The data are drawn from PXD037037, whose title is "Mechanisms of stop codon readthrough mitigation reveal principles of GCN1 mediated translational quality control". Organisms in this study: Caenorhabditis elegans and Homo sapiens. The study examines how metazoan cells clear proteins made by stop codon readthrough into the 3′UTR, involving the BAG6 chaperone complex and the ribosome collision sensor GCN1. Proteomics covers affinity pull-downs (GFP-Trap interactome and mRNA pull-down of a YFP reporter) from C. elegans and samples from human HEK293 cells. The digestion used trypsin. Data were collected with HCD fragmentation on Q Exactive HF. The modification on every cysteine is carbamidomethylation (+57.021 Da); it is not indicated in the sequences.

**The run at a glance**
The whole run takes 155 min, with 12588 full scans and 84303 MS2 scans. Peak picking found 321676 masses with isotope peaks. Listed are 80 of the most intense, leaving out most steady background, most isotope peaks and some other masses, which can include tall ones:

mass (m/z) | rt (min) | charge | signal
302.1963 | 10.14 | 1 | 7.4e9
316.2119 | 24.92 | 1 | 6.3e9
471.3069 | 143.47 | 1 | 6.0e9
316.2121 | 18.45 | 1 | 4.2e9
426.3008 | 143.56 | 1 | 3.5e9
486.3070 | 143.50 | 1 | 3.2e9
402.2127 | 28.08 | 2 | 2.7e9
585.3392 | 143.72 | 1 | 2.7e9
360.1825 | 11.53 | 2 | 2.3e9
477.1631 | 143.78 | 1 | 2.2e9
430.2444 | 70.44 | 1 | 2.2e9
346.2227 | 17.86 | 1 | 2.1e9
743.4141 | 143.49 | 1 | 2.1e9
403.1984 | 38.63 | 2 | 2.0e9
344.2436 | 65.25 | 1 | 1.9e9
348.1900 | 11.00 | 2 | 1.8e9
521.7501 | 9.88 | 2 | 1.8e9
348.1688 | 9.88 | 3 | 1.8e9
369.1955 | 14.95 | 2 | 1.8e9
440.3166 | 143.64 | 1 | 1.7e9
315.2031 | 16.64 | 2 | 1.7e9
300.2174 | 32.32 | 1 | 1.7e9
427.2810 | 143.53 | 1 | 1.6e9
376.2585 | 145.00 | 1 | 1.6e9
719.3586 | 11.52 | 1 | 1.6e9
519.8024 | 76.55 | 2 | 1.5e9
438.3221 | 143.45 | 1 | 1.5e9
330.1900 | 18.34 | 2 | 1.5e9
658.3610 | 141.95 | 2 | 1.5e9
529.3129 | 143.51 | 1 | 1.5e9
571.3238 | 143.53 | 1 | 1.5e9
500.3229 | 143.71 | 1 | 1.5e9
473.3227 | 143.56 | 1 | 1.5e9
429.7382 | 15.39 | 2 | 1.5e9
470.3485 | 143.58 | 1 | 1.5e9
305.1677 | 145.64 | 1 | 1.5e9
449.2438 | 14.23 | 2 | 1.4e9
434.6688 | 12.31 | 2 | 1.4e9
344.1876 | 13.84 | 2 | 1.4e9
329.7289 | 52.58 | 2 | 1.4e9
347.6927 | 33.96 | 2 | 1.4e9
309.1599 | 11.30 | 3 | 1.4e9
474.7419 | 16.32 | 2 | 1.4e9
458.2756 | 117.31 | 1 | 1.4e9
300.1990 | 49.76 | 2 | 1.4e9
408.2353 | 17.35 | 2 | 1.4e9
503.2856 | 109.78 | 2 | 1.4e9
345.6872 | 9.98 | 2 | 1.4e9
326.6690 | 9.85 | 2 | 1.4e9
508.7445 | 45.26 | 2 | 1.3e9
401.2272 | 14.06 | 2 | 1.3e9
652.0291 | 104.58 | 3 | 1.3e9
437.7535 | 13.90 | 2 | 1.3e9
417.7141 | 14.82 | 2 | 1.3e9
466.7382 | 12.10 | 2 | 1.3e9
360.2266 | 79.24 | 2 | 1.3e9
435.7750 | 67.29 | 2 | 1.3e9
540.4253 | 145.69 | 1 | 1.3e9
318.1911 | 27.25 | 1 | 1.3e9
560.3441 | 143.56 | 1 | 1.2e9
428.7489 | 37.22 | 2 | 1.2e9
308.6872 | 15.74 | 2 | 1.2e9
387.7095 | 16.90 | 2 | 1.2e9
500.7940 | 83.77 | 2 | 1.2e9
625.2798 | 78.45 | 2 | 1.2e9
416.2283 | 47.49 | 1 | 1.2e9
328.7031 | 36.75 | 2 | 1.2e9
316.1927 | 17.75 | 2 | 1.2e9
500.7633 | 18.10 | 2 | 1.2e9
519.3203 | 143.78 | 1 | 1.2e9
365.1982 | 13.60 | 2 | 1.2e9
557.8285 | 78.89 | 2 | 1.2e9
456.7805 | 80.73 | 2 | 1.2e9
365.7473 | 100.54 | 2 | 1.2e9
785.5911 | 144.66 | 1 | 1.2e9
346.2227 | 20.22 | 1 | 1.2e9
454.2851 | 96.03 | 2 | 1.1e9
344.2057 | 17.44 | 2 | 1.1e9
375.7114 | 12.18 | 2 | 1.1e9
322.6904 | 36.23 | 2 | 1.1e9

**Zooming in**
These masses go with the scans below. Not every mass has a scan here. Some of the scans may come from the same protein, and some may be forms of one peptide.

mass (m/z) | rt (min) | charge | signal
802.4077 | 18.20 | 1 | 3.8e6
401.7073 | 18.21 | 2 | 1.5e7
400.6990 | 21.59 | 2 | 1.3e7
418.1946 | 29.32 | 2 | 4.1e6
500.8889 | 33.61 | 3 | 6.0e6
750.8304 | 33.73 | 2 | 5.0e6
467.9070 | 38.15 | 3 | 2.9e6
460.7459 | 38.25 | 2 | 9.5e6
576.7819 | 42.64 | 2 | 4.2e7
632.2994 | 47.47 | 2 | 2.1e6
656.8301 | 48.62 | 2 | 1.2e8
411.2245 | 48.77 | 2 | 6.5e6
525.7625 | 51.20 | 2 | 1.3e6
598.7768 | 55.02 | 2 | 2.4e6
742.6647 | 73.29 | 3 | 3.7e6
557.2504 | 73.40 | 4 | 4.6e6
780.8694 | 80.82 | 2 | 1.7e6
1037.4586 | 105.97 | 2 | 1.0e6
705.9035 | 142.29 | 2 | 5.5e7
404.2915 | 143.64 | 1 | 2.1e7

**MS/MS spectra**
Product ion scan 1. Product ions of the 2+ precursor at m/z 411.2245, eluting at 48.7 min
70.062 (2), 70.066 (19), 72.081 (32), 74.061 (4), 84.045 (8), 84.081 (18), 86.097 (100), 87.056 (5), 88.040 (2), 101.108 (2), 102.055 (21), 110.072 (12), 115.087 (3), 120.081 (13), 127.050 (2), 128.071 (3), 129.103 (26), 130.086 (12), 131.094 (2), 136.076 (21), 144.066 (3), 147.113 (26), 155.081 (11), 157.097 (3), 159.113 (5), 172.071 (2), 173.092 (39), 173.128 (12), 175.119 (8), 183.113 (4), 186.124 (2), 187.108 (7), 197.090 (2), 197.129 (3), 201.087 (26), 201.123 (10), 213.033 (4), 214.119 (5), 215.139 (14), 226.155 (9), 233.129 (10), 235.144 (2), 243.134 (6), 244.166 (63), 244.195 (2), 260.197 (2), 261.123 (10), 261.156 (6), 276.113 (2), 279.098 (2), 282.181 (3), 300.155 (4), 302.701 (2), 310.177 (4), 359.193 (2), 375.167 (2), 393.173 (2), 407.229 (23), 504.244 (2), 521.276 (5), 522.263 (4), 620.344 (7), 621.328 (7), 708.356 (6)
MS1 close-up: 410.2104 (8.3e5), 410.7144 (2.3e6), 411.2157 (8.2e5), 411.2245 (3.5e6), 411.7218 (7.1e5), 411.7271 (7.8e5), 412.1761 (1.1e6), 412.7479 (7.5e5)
Fragment assignments:
| m/z | ion |
|---|---|
| 147.113 | y1+ |
| 244.166 | y2+ |
| 359.193 | y3+ |
| 621.328 | y5+ |
| 708.356 | y6+ |
| 201.123 | b2+ |
| 129.103 | y1-H2O+ |
| 130.086 | y1-NH3+ |
| 226.155 | y2-H2O+ |
| 504.244 | y4-H2O+ |
| 183.113 | b2-H2O+ |
| 282.181 | b3-H2O+ |
| 173.128 | a2+ |
| 159.113 | int SV-CO |
| 187.108 | int SV |
| 279.098 | int YD |
| 70.066 | Imm-P |
| 72.081 | Imm-V |
| 84.081 | Imm-K-NH3 |
| 86.097 | Imm-L/I |
| 88.040 | Imm-D |
| 101.108 | Imm-K |
| 136.076 | Imm-Y |
Likeliest peptide: LSVYDPK
Confidence in the match: 99%
Source protein: UDP-glucose 6-dehydrogenase (sqv-4, Q19905)

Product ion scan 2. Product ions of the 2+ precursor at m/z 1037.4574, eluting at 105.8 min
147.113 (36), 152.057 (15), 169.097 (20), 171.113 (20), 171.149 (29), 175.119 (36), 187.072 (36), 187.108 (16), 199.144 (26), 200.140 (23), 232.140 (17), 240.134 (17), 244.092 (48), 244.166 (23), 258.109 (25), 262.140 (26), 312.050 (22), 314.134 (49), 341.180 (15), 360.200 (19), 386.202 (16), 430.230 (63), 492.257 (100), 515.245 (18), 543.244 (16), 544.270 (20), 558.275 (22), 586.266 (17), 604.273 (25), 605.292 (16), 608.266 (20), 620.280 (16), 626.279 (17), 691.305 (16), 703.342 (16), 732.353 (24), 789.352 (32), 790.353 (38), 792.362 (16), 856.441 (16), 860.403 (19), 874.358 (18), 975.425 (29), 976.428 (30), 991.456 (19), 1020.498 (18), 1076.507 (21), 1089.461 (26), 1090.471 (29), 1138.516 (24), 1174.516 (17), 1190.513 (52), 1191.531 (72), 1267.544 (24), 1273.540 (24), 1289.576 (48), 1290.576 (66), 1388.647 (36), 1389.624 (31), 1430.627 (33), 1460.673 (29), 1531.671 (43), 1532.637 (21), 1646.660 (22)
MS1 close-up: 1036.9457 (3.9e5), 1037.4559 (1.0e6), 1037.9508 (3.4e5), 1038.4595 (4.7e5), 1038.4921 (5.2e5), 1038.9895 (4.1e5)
Fragment assignments:
| m/z | ion |
|---|---|
| 147.113 | y1+ |
| 262.140 | y2+ |
| 430.230 | y4+ |
| 544.270 | y5+ |
| 732.353 | y7+ |
| 860.403 | y8+ |
| 991.456 | y9+ |
| 1138.516 | y10+ |
| 1430.627 | y12+ |
| 1531.671 | y13+ |
| 258.109 | b3+ |
| 543.244 | b6+ |
| 626.279 | b7-H2O+ |
| 789.352 | b8-H2O+ |
| 515.245 | a6+ |
| 244.092 | int GEG |
Likeliest peptide: EAGEGVTYEFMQSTNPADK
Confidence in the match: 99%
Source protein: N-acyl-aliphatic-L-amino acid amidohydrolase (C06A6.4, Q5WRS4)

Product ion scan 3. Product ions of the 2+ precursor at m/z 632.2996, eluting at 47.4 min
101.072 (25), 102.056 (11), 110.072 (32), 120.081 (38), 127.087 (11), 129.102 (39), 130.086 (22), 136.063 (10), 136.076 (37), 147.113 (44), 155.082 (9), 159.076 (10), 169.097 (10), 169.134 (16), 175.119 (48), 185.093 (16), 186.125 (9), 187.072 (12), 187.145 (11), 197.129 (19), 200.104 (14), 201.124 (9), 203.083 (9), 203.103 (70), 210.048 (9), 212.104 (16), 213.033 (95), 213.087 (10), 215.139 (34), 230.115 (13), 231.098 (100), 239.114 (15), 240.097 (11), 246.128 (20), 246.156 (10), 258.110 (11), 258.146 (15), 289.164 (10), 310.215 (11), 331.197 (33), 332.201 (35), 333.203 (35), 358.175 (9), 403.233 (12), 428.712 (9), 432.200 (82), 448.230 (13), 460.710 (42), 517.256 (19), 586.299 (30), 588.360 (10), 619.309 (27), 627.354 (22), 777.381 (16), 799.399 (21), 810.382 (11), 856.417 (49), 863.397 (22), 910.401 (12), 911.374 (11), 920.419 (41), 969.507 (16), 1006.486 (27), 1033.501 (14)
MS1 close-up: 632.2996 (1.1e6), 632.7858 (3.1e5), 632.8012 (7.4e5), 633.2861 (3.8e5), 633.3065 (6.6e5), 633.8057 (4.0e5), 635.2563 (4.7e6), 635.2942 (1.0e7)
Fragment assignments:
| m/z | ion |
|---|---|
| 175.119 | y1+ |
| 403.233 | y3+ |
| 619.309 | y5+ |
| 863.397 | y7+ |
| 432.200 | y7++ |
| 920.419 | y8+ |
| 460.710 | y8++ |
| 1033.501 | y9+ |
| 517.256 | y9++ |
| 231.098 | b2+ |
| 799.399 | y7-CH4SO+ |
| 856.417 | y8-CH4SO+ |
| 428.712 | y8-CH4SO++ |
| 969.507 | y9-CH4SO+ |
| 213.087 | b2-H2O+ |
| 203.103 | a2+ |
| 102.056 | Imm-E |
Likeliest peptide: TELGPM(+15.99)SEVER
Confidence in the match: 99%
Source protein: Twinfilin (twf-2, Q20173)

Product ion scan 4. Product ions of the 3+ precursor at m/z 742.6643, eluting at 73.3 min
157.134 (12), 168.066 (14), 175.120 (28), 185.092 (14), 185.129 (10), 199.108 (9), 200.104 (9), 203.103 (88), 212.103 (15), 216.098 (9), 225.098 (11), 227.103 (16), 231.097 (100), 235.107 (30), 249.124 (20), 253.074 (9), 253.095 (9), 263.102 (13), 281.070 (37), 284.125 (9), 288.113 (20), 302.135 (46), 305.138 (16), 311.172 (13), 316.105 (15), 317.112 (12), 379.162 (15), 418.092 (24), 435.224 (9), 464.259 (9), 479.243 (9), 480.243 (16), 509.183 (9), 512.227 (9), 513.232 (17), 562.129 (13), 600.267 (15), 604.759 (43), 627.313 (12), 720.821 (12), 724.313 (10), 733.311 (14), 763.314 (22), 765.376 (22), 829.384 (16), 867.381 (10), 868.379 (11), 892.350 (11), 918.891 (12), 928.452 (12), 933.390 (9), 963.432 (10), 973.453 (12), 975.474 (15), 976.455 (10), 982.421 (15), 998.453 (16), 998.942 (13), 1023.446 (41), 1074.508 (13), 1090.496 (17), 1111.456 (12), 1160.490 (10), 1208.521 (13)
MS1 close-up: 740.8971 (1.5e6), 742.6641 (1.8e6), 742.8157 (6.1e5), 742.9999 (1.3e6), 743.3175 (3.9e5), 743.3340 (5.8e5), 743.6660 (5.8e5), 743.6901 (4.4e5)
Fragment assignments:
| m/z | ion |
|---|---|
| 513.232 | y4+ |
| 600.267 | y5+ |
| 763.314 | y6+ |
| 1023.446 | y8+ |
| 512.227 | y8++ |
| 1160.490 | y9+ |
| 998.453 | y17++ |
| 231.097 | b2+ |
| 302.135 | b3+ |
| 918.891 | y15-NH3++ |
| 284.125 | b3-H2O+ |
| 203.103 | a2+ |
Likeliest peptide: TEAAQEADHLHPYYSHDEL
Confidence in the match: 90%
Source protein: EF-hand domain-containing protein (calu-2, Q9TYS8)

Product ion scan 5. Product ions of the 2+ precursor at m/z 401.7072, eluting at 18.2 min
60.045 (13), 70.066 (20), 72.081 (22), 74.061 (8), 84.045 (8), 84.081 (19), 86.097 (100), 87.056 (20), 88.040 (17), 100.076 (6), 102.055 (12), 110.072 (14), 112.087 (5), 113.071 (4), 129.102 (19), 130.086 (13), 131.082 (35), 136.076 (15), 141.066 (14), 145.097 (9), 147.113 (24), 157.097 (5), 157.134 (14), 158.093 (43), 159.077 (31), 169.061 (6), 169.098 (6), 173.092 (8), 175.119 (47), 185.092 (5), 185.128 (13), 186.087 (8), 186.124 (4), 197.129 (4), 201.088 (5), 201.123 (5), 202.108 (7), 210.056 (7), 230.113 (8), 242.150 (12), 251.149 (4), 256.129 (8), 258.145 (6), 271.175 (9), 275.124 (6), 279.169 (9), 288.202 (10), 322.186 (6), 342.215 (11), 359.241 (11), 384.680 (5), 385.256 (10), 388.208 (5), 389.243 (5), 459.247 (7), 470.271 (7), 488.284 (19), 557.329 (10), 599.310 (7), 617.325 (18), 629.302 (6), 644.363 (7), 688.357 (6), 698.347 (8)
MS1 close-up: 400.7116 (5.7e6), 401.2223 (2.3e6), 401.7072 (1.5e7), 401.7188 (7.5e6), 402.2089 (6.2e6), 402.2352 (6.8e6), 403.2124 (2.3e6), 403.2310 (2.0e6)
Fragment assignments:
| m/z | ion |
|---|---|
| 175.119 | y1+ |
| 288.202 | y2+ |
| 359.241 | y3+ |
| 488.284 | y4+ |
| 617.325 | y5+ |
| 688.357 | y6+ |
| 186.087 | b2+ |
| 271.175 | y2-NH3+ |
| 342.215 | y3-NH3+ |
| 470.271 | y4-H2O+ |
| 599.310 | y5-H2O+ |
| 169.061 | b2-NH3+ |
| 87.056 | a1+ |
| 158.093 | a2+ |
| 84.045 | Imm-E-H2O |
| 86.097 | Imm-L/I |
| 102.055 | Imm-E |
| 112.087 | Imm-R-NH3 |
Likeliest peptide: NAEEALR
Confidence in the match: 99%
Source protein: Twinfilin (twf-2, Q20173)

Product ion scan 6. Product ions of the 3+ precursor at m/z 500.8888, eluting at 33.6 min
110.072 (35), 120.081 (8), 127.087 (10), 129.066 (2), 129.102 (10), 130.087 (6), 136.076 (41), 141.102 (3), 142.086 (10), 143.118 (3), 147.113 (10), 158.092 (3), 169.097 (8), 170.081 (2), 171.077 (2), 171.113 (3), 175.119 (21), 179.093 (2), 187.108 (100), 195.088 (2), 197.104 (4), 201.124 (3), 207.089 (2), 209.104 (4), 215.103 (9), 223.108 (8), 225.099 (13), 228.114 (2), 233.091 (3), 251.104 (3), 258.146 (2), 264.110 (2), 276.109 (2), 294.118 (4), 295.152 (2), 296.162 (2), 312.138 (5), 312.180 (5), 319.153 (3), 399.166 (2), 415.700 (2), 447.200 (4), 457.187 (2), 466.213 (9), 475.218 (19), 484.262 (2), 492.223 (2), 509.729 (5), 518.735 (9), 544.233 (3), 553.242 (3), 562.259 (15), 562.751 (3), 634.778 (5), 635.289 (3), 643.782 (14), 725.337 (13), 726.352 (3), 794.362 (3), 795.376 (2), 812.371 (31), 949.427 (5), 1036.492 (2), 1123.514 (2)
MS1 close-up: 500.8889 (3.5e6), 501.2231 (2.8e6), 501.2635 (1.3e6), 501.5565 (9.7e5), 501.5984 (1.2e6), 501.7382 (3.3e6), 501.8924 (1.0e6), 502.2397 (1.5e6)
Fragment assignments:
| m/z | ion |
|---|---|
| 175.119 | y1+ |
| 312.180 | y2+ |
| 725.337 | y5+ |
| 812.371 | y6+ |
| 949.427 | y7+ |
| 475.218 | y7++ |
| 518.735 | y8++ |
| 562.259 | y9++ |
| 643.782 | y10++ |
| 215.103 | b2+ |
| 158.092 | y1-NH3+ |
| 295.152 | y2-NH3+ |
| 794.362 | y6-H2O+ |
| 466.213 | y7-H2O++ |
| 509.729 | y8-H2O++ |
| 553.242 | y9-H2O++ |
| 634.778 | y10-H2O++ |
| 187.108 | a2+ |
| 197.104 | int SH-CO |
| 207.089 | int SH-H2O |
| 223.108 | int YS-CO |
| 225.099 | int SH |
| 233.091 | int YS-H2O |
| 251.104 | int YS |
| 399.166 | int SSHS |
| 110.072 | Imm-H |
| 136.076 | Imm-Y |
Likeliest peptide: DVYSSHSYSYHR
Confidence in the match: 99%
Source protein: SHSP domain-containing protein (hsp-43, H2KYS1)

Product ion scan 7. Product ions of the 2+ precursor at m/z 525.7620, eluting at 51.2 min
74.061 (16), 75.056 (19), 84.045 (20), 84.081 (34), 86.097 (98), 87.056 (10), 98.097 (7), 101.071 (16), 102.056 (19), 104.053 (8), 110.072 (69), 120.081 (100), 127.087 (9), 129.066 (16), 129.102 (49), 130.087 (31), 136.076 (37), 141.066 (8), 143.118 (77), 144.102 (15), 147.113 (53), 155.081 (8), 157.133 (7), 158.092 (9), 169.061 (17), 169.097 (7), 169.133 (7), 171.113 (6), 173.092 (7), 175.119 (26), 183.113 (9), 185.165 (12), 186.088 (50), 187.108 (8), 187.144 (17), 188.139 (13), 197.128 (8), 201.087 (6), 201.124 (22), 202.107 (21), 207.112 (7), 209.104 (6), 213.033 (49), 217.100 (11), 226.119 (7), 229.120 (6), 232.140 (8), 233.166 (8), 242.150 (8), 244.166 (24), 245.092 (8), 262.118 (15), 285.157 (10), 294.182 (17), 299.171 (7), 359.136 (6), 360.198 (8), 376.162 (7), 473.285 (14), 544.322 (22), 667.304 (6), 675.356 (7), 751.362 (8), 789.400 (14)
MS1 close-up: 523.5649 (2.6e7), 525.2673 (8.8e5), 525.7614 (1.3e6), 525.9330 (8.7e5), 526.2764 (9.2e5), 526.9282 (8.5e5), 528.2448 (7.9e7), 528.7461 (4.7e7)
Fragment assignments:
| m/z | ion |
|---|---|
| 175.119 | y1+ |
| 232.140 | y2+ |
| 360.198 | y3+ |
| 473.285 | y4+ |
| 544.322 | y5+ |
| 675.356 | y6+ |
| 789.400 | y7+ |
| 262.118 | b2+ |
| 376.162 | b3+ |
| 158.092 | y1-NH3+ |
| 245.092 | b2-NH3+ |
| 359.136 | b3-NH3+ |
| 299.171 | int LQG |
| 84.045 | Imm-Q-NH3 |
| 86.097 | Imm-L/I |
| 87.056 | Imm-N |
| 101.071 | Imm-Q |
| 104.053 | Imm-M |
| 120.081 | Imm-F |
Likeliest peptide: FNNMALQGR
Confidence in the match: 99%
Source protein: SHSP domain-containing protein (hsp-43, H2KYS1)

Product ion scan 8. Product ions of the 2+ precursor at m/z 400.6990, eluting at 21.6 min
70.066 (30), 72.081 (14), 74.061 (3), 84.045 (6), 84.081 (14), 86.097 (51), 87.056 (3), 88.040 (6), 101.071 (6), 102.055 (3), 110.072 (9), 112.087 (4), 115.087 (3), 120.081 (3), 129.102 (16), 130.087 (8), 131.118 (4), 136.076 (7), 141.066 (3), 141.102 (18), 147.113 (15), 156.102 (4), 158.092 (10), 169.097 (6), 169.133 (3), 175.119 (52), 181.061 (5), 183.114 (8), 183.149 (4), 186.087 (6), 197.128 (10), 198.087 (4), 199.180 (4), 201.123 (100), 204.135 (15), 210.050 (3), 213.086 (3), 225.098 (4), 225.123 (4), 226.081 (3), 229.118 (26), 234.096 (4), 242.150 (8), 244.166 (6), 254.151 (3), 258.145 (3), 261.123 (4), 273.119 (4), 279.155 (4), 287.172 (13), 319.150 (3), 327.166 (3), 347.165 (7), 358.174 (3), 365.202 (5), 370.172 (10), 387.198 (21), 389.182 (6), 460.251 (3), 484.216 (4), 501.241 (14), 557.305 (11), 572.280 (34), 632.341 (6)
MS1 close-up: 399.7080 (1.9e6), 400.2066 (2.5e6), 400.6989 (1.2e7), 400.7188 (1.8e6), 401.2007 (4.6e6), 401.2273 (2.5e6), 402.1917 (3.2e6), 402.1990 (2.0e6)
Fragment assignments:
| m/z | ion |
|---|---|
| 175.119 | y1+ |
| 387.198 | y3+ |
| 501.241 | y4+ |
| 572.280 | y5+ |
| 229.118 | b2+ |
| 158.092 | y1-NH3+ |
| 273.119 | y2-NH3+ |
| 370.172 | y3-NH3+ |
| 484.216 | y4-NH3+ |
| 88.040 | a1+ |
| 201.123 | a2+ |
| 186.087 | int AN |
| 213.086 | int PD |
| 70.066 | Imm-P |
| 86.097 | Imm-L/I |
| 87.056 | Imm-N |
| 112.087 | Imm-R-NH3 |
Likeliest peptide: DLANPDR
Confidence in the match: 70%
Source protein: UDP-glucose 6-dehydrogenase (sqv-4, Q19905), if the peptide is right

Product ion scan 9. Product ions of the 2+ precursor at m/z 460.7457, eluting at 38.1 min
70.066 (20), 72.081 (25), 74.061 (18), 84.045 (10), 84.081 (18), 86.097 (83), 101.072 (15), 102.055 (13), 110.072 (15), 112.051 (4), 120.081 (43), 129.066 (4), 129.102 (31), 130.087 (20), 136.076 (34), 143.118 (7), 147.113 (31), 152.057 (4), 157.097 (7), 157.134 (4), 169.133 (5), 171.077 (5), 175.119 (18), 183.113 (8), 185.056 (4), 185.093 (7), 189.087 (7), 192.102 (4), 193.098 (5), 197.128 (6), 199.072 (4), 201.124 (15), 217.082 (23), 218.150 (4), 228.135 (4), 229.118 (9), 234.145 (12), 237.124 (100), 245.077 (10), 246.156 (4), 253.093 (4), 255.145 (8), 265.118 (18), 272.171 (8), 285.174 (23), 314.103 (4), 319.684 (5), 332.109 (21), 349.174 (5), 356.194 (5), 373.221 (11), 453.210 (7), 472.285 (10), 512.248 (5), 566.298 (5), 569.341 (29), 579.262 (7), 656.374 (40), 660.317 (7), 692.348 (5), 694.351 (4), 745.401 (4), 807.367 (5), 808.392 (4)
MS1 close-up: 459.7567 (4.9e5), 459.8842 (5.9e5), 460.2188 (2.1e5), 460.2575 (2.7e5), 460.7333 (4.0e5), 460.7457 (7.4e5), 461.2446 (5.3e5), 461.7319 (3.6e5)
Fragment assignments:
| m/z | ion |
|---|---|
| 175.119 | y1+ |
| 272.171 | y2+ |
| 373.221 | y3+ |
| 472.285 | y4+ |
| 569.341 | y5+ |
| 285.174 | y5++ |
| 656.374 | y6+ |
| 265.118 | b2+ |
| 255.145 | y2-NH3+ |
| 356.194 | y3-NH3+ |
| 228.135 | y4-NH3++ |
| 319.684 | y6-H2O++ |
| 74.061 | a1+ |
| 237.124 | a2+ |
| 157.097 | int SP-CO |
| 169.133 | int PV-CO |
| 183.113 | int VT-H2O |
| 185.093 | int SP |
| 197.128 | int PV |
| 201.124 | int VT |
| 70.066 | Imm-P |
| 72.081 | Imm-V |
| 136.076 | Imm-Y |
Likeliest peptide: TYSPVTPR
Confidence in the match: 99%
Source protein: SHSP domain-containing protein (hsp-43, H2KYS1)

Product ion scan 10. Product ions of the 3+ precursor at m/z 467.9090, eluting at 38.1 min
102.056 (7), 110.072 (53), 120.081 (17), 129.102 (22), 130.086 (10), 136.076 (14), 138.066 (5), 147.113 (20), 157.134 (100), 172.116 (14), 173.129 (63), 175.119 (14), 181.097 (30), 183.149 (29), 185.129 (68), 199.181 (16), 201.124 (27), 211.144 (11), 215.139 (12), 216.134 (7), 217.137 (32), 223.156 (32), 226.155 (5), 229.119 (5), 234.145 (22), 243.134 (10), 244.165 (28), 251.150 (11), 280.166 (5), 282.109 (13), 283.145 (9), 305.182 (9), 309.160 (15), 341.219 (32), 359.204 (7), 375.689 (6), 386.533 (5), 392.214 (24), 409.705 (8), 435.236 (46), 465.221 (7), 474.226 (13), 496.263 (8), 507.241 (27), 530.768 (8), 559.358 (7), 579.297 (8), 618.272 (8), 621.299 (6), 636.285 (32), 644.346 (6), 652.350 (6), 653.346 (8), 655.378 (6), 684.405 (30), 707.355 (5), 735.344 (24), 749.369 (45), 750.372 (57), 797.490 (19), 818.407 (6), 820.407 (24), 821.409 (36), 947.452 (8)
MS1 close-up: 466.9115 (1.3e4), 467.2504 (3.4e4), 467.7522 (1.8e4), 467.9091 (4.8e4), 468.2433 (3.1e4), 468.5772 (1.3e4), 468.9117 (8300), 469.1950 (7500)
Fragment assignments:
| m/z | ion |
|---|---|
| 175.119 | y1+ |
| 359.204 | y3+ |
| 496.263 | y4+ |
| 818.407 | y8+ |
| 409.705 | y8++ |
| 947.452 | y9+ |
| 474.226 | y9++ |
| 530.768 | y10++ |
| 579.297 | y11++ |
| 386.533 | y11+++ |
| 465.221 | y9-H2O++ |
| 217.137 | a2+ |
| 102.056 | Imm-E |
| 110.072 | Imm-H |
Likeliest peptide: MIPIEGAGHHSPR
Confidence in the match: 90%
Source protein: SHSP domain-containing protein (hsp-43, H2KYS1)

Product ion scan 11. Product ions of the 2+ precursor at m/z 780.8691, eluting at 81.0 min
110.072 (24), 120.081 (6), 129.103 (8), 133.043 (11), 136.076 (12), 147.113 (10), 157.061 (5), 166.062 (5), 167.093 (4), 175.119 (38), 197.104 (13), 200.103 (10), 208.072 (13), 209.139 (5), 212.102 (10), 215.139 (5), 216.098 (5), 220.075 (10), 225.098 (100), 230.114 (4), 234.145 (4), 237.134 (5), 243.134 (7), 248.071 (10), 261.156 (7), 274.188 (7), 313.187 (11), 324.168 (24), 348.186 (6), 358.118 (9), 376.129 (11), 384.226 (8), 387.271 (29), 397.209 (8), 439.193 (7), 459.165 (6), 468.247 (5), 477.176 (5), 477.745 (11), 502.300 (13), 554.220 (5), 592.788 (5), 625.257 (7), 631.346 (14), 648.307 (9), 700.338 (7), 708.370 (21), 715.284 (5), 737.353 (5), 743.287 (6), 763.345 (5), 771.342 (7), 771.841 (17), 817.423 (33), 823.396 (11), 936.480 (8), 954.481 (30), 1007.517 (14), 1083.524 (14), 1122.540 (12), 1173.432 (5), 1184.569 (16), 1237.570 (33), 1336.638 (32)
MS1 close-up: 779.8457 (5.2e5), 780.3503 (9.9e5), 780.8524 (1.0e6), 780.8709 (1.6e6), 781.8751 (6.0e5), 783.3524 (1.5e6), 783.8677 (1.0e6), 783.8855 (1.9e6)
Fragment assignments:
| m/z | ion |
|---|---|
| 175.119 | y1+ |
| 274.188 | y2+ |
| 708.370 | y6+ |
| 823.396 | y7+ |
| 936.480 | y8+ |
| 1007.517 | y9+ |
| 1122.540 | y10+ |
| 1237.570 | y11+ |
| 1336.638 | y12+ |
| 737.353 | y13++ |
| 225.098 | b2+ |
| 324.168 | b3+ |
| 439.193 | b4+ |
| 554.220 | b5+ |
| 625.257 | b6+ |
| 197.104 | a2+ |
| 209.139 | int HV-CO |
| 237.134 | int HV |
| 110.072 | Imm-H |
| 120.081 | Imm-F |
Likeliest peptide: SHVDDAIDTGEFVR
Confidence in the match: 99%
Source protein: Vinculin (deb-1, P19826)
Looks chimeric with: CSQTEHWEDLVR (2+, m/z 780.35): b2+ 248.071, b3+ 376.129, y3+ 387.271, b4+ 477.176, y4+ 502.300, y5+ 631.346, y6+ 817.423, y7+ 954.481, y8+ 1083.524, b9+ 1173.432, y9+ 1184.569

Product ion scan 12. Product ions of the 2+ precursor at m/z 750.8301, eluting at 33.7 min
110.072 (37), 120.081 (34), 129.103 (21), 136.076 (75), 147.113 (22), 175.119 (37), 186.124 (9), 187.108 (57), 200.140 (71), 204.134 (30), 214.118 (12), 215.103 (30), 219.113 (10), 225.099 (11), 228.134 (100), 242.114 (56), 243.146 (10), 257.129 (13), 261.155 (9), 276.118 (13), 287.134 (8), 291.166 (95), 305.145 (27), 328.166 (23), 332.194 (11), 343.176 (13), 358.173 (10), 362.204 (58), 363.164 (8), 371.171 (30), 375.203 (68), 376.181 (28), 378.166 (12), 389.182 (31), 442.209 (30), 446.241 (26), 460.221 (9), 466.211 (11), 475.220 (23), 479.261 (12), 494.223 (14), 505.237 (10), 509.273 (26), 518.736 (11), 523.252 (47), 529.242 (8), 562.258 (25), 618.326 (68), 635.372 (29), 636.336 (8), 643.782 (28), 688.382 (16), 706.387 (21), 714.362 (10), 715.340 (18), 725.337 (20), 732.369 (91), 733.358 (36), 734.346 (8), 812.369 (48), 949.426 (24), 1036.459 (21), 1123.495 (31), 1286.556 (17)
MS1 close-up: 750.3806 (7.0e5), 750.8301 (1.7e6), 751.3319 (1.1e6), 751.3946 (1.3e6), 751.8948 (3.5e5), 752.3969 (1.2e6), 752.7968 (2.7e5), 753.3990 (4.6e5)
Same neutral mass as scan 6, in a different charge state and at about the same time. Shared peaks include scan 6's b2+, y1+, y5+, y6+, y7+, y7++, y8++ and y10++.
Fragment assignments:
| m/z | ion |
|---|---|
| 175.119 | y1+ |
| 725.337 | y5+ |
| 812.369 | y6+ |
| 949.426 | y7+ |
| 475.220 | y7++ |
| 1036.459 | y8+ |
| 518.736 | y8++ |
| 1123.495 | y9+ |
| 1286.556 | y10+ |
| 643.782 | y10++ |
| 215.103 | b2+ |
| 378.166 | b3+ |
| 466.211 | y7-H2O++ |
| 187.108 | a2+ |
| 110.072 | Imm-H |
| 136.076 | Imm-Y |
Likeliest peptide: DVYSSHSYSYHR
Confidence in the match: 99%
Source protein: SHSP domain-containing protein (hsp-43, H2KYS1)

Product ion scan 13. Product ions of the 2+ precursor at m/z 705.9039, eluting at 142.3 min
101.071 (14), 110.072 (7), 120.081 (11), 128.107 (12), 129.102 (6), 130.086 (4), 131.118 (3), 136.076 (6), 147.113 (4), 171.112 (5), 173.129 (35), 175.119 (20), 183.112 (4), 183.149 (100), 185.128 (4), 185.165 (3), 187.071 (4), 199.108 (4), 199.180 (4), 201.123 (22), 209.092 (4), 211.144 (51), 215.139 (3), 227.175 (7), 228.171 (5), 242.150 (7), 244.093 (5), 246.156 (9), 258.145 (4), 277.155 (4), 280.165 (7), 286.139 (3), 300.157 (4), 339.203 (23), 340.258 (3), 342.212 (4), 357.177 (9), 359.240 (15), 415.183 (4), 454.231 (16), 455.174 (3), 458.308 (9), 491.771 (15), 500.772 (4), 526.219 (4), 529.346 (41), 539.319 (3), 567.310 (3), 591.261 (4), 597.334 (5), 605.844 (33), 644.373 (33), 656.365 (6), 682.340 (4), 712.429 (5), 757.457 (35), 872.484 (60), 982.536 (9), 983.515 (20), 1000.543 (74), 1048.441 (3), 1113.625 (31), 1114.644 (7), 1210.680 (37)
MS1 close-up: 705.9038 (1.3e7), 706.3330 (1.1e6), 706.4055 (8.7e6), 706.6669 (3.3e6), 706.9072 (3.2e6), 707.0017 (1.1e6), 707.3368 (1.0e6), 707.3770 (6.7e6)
Fragment assignments:
| m/z | ion |
|---|---|
| 175.119 | y1+ |
| 246.156 | y2+ |
| 359.240 | y3+ |
| 458.308 | y4+ |
| 529.346 | y5+ |
| 644.373 | y6+ |
| 757.457 | y7+ |
| 872.484 | y8+ |
| 1000.543 | y9+ |
| 500.772 | y9++ |
| 1113.625 | y10+ |
| 1210.680 | y11+ |
| 605.844 | y11++ |
| 656.365 | y12++ |
| 201.123 | b2+ |
| 539.319 | b5+ |
| 342.212 | y3-NH3+ |
| 982.536 | y9-H2O+ |
| 983.515 | y9-NH3+ |
| 491.771 | y9-H2O++ |
| 597.334 | y11-NH3++ |
| 183.112 | b2-H2O+ |
| 280.165 | b3-H2O+ |
| 173.129 | a2+ |
| 171.112 | int AV |
| 183.149 | int PL-CO |
| 185.128 | int LA |
| 187.071 | int DA |
| 199.108 | int TP |
| 211.144 | int PL |
| 242.150 | int LQ |
| 244.093 | int QD |
| 286.139 | int DAV |
| 300.157 | int LDA |
| 339.203 | int PLQ |
| 357.177 | int LQD |
| 415.183 | int DLDA |
| 454.231 | int PLQD |
| 567.310 | int PLQDL |
| 682.340 | int PLQDLD |
| 101.071 | Imm-Q |
Likeliest peptide: VTPLQDLDAVLAR
Confidence in the match: 99%
Source protein: N-acyl-aliphatic-L-amino acid amidohydrolase (C06A6.4, Q5WRS4)

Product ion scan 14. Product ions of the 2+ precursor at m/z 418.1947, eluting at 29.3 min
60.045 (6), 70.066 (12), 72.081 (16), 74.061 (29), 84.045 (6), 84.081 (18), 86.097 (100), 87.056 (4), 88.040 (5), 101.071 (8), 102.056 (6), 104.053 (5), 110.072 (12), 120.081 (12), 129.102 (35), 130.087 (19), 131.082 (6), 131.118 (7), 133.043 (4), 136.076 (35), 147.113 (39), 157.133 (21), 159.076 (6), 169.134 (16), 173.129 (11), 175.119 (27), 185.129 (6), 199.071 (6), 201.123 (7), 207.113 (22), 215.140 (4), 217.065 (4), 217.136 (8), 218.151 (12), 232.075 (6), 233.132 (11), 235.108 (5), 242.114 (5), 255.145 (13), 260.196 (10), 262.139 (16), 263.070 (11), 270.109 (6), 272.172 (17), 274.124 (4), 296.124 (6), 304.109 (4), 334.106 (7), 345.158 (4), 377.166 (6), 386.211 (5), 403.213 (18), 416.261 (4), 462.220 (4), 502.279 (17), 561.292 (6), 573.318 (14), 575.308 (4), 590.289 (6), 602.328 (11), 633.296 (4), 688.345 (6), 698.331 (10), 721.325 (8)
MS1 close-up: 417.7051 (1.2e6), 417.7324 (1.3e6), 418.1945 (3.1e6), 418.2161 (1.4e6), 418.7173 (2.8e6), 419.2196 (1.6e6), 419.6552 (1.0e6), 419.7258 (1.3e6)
Fragment assignments:
| m/z | ion |
|---|---|
| 175.119 | y1+ |
| 272.172 | y2+ |
| 403.213 | y3+ |
| 502.279 | y4+ |
| 573.318 | y5+ |
| 688.345 | y6+ |
| 263.070 | b2+ |
| 334.106 | b3+ |
| 255.145 | y2-NH3+ |
| 199.071 | b2-CH4SO+ |
| 270.109 | b3-CH4SO+ |
| 70.066 | Imm-P |
| 72.081 | Imm-V |
| 88.040 | Imm-D |
| 104.053 | Imm-M |
Likeliest peptide: M(+15.99)DAVMPR
Confidence in the match: 99%
Source protein: SHSP domain-containing protein (hsp-43, H2KYS1)

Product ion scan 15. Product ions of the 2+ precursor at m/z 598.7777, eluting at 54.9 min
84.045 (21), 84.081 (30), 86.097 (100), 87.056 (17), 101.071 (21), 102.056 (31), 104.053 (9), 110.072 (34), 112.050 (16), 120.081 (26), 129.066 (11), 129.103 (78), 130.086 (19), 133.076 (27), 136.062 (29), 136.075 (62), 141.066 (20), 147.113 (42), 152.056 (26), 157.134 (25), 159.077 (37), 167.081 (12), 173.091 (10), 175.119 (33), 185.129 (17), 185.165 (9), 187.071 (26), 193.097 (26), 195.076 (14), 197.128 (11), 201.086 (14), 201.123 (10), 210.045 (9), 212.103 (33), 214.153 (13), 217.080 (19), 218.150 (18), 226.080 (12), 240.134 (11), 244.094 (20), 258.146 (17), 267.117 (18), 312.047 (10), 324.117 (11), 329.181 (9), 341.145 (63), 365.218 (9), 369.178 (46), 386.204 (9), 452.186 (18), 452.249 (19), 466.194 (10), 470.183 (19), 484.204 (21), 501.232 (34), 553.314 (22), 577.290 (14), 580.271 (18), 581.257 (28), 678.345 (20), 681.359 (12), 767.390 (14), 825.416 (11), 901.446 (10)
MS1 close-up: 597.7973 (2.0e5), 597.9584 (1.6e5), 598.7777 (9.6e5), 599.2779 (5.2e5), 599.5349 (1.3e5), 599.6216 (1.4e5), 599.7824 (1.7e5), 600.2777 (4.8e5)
Fragment assignments:
| m/z | ion |
|---|---|
| 147.113 | y1+ |
| 218.150 | y2+ |
| 365.218 | y3+ |
| 452.249 | y4+ |
| 767.390 | y7+ |
| 187.071 | b2+ |
| 129.103 | y1-H2O+ |
| 130.086 | y1-NH3+ |
| 201.123 | y2-NH3+ |
| 159.077 | a2+ |
| 84.045 | Imm-E-H2O |
| 84.081 | Imm-K-NH3 |
| 86.097 | Imm-L/I |
| 87.056 | Imm-N |
| 102.056 | Imm-E |
| 120.081 | Imm-F |
Likeliest peptide: GENEDSISFAK
Confidence in the match: 99%
Source protein: Phospholipid/glycerol acyltransferase domain-containing protein (acl-5, Q21812)

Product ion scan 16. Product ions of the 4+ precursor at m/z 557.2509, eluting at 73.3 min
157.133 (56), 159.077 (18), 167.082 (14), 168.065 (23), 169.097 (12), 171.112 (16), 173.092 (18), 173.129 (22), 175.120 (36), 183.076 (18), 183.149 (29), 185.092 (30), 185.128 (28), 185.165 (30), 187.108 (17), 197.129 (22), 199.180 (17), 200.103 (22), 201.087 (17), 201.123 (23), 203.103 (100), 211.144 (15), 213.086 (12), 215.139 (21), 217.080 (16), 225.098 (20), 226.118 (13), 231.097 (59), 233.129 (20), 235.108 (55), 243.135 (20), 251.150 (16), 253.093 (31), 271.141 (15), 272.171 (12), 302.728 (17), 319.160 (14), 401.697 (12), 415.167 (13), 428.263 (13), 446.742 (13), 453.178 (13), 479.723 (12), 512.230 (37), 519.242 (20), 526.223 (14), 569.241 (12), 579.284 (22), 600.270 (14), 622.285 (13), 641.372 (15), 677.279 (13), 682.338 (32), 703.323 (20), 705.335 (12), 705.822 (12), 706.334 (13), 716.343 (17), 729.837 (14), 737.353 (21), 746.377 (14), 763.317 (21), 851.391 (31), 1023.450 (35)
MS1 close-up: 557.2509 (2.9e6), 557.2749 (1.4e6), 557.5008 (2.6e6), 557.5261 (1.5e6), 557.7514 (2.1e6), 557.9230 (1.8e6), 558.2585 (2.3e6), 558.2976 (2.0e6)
The same neutral mass as scan 4, at another charge and at about the same time. The peaks in common include scan 4's b2+, y5+, y6+, y8+ and y8++.
Fragment assignments:
| m/z | ion |
|---|---|
| 600.270 | y5+ |
| 763.317 | y6+ |
| 1023.450 | y8+ |
| 512.230 | y8++ |
| 705.822 | y11++ |
| 231.097 | b2+ |
| 243.135 | y2-H2O+ |
| 213.086 | b2-H2O+ |
| 203.103 | a2+ |
| 271.141 | int AAQ |
| 453.178 | int EADH |
Likeliest peptide: TEAAQEADHLHPYYSHDEL
Confidence in the match: 90%
Source protein: EF-hand domain-containing protein (calu-2, Q9TYS8)

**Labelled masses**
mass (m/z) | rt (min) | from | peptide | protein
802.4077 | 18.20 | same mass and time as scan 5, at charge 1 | NAEEALR | twf-2
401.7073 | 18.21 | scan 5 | NAEEALR | twf-2
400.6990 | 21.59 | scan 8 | DLANPDR (uncertain) | sqv-4, if the peptide is right
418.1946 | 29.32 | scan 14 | M(+15.99)DAVMPR | hsp-43
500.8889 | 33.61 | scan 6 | DVYSSHSYSYHR | hsp-43
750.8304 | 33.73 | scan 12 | DVYSSHSYSYHR | hsp-43
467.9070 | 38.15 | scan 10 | MIPIEGAGHHSPR | hsp-43
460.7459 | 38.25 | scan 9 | TYSPVTPR | hsp-43
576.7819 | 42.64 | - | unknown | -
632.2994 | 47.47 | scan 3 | TELGPM(+15.99)SEVER | twf-2
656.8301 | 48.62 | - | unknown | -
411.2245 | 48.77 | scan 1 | LSVYDPK | sqv-4
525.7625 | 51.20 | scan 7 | FNNMALQGR | hsp-43
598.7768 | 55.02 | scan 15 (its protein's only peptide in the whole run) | GENEDSISFAK | acl-5 (rests on one peptide)
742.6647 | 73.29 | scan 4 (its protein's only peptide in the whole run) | TEAAQEADHLHPYYSHDEL | calu-2 (rests on one peptide)
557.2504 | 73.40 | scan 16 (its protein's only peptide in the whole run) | TEAAQEADHLHPYYSHDEL | calu-2 (rests on one peptide)
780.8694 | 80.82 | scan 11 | SHVDDAIDTGEFVR | deb-1
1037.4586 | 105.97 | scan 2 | EAGEGVTYEFMQSTNPADK | C06A6.4
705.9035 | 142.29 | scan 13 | VTPLQDLDAVLAR | C06A6.4
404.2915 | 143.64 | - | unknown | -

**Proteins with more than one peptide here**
- Scans 2 and 13: 2 peptides of N-acyl-aliphatic-L-amino acid amidohydrolase (C06A6.4, Q5WRS4). These scans cover residues 272-284 and 291-309 of its 411 residues.
- Scans 3 and 5: 2 peptides of Twinfilin (twf-2, Q20173). These scans cover residues 138-148 and 178-184 of its 333 residues.
- Scans 6, 7, 9, 10, 12 and 14: 5 peptides of SHSP domain-containing protein (hsp-43, H2KYS1). These scans cover residues 61-67, 189-197, 200-212, 255-266 and 287-294 of its 368 residues.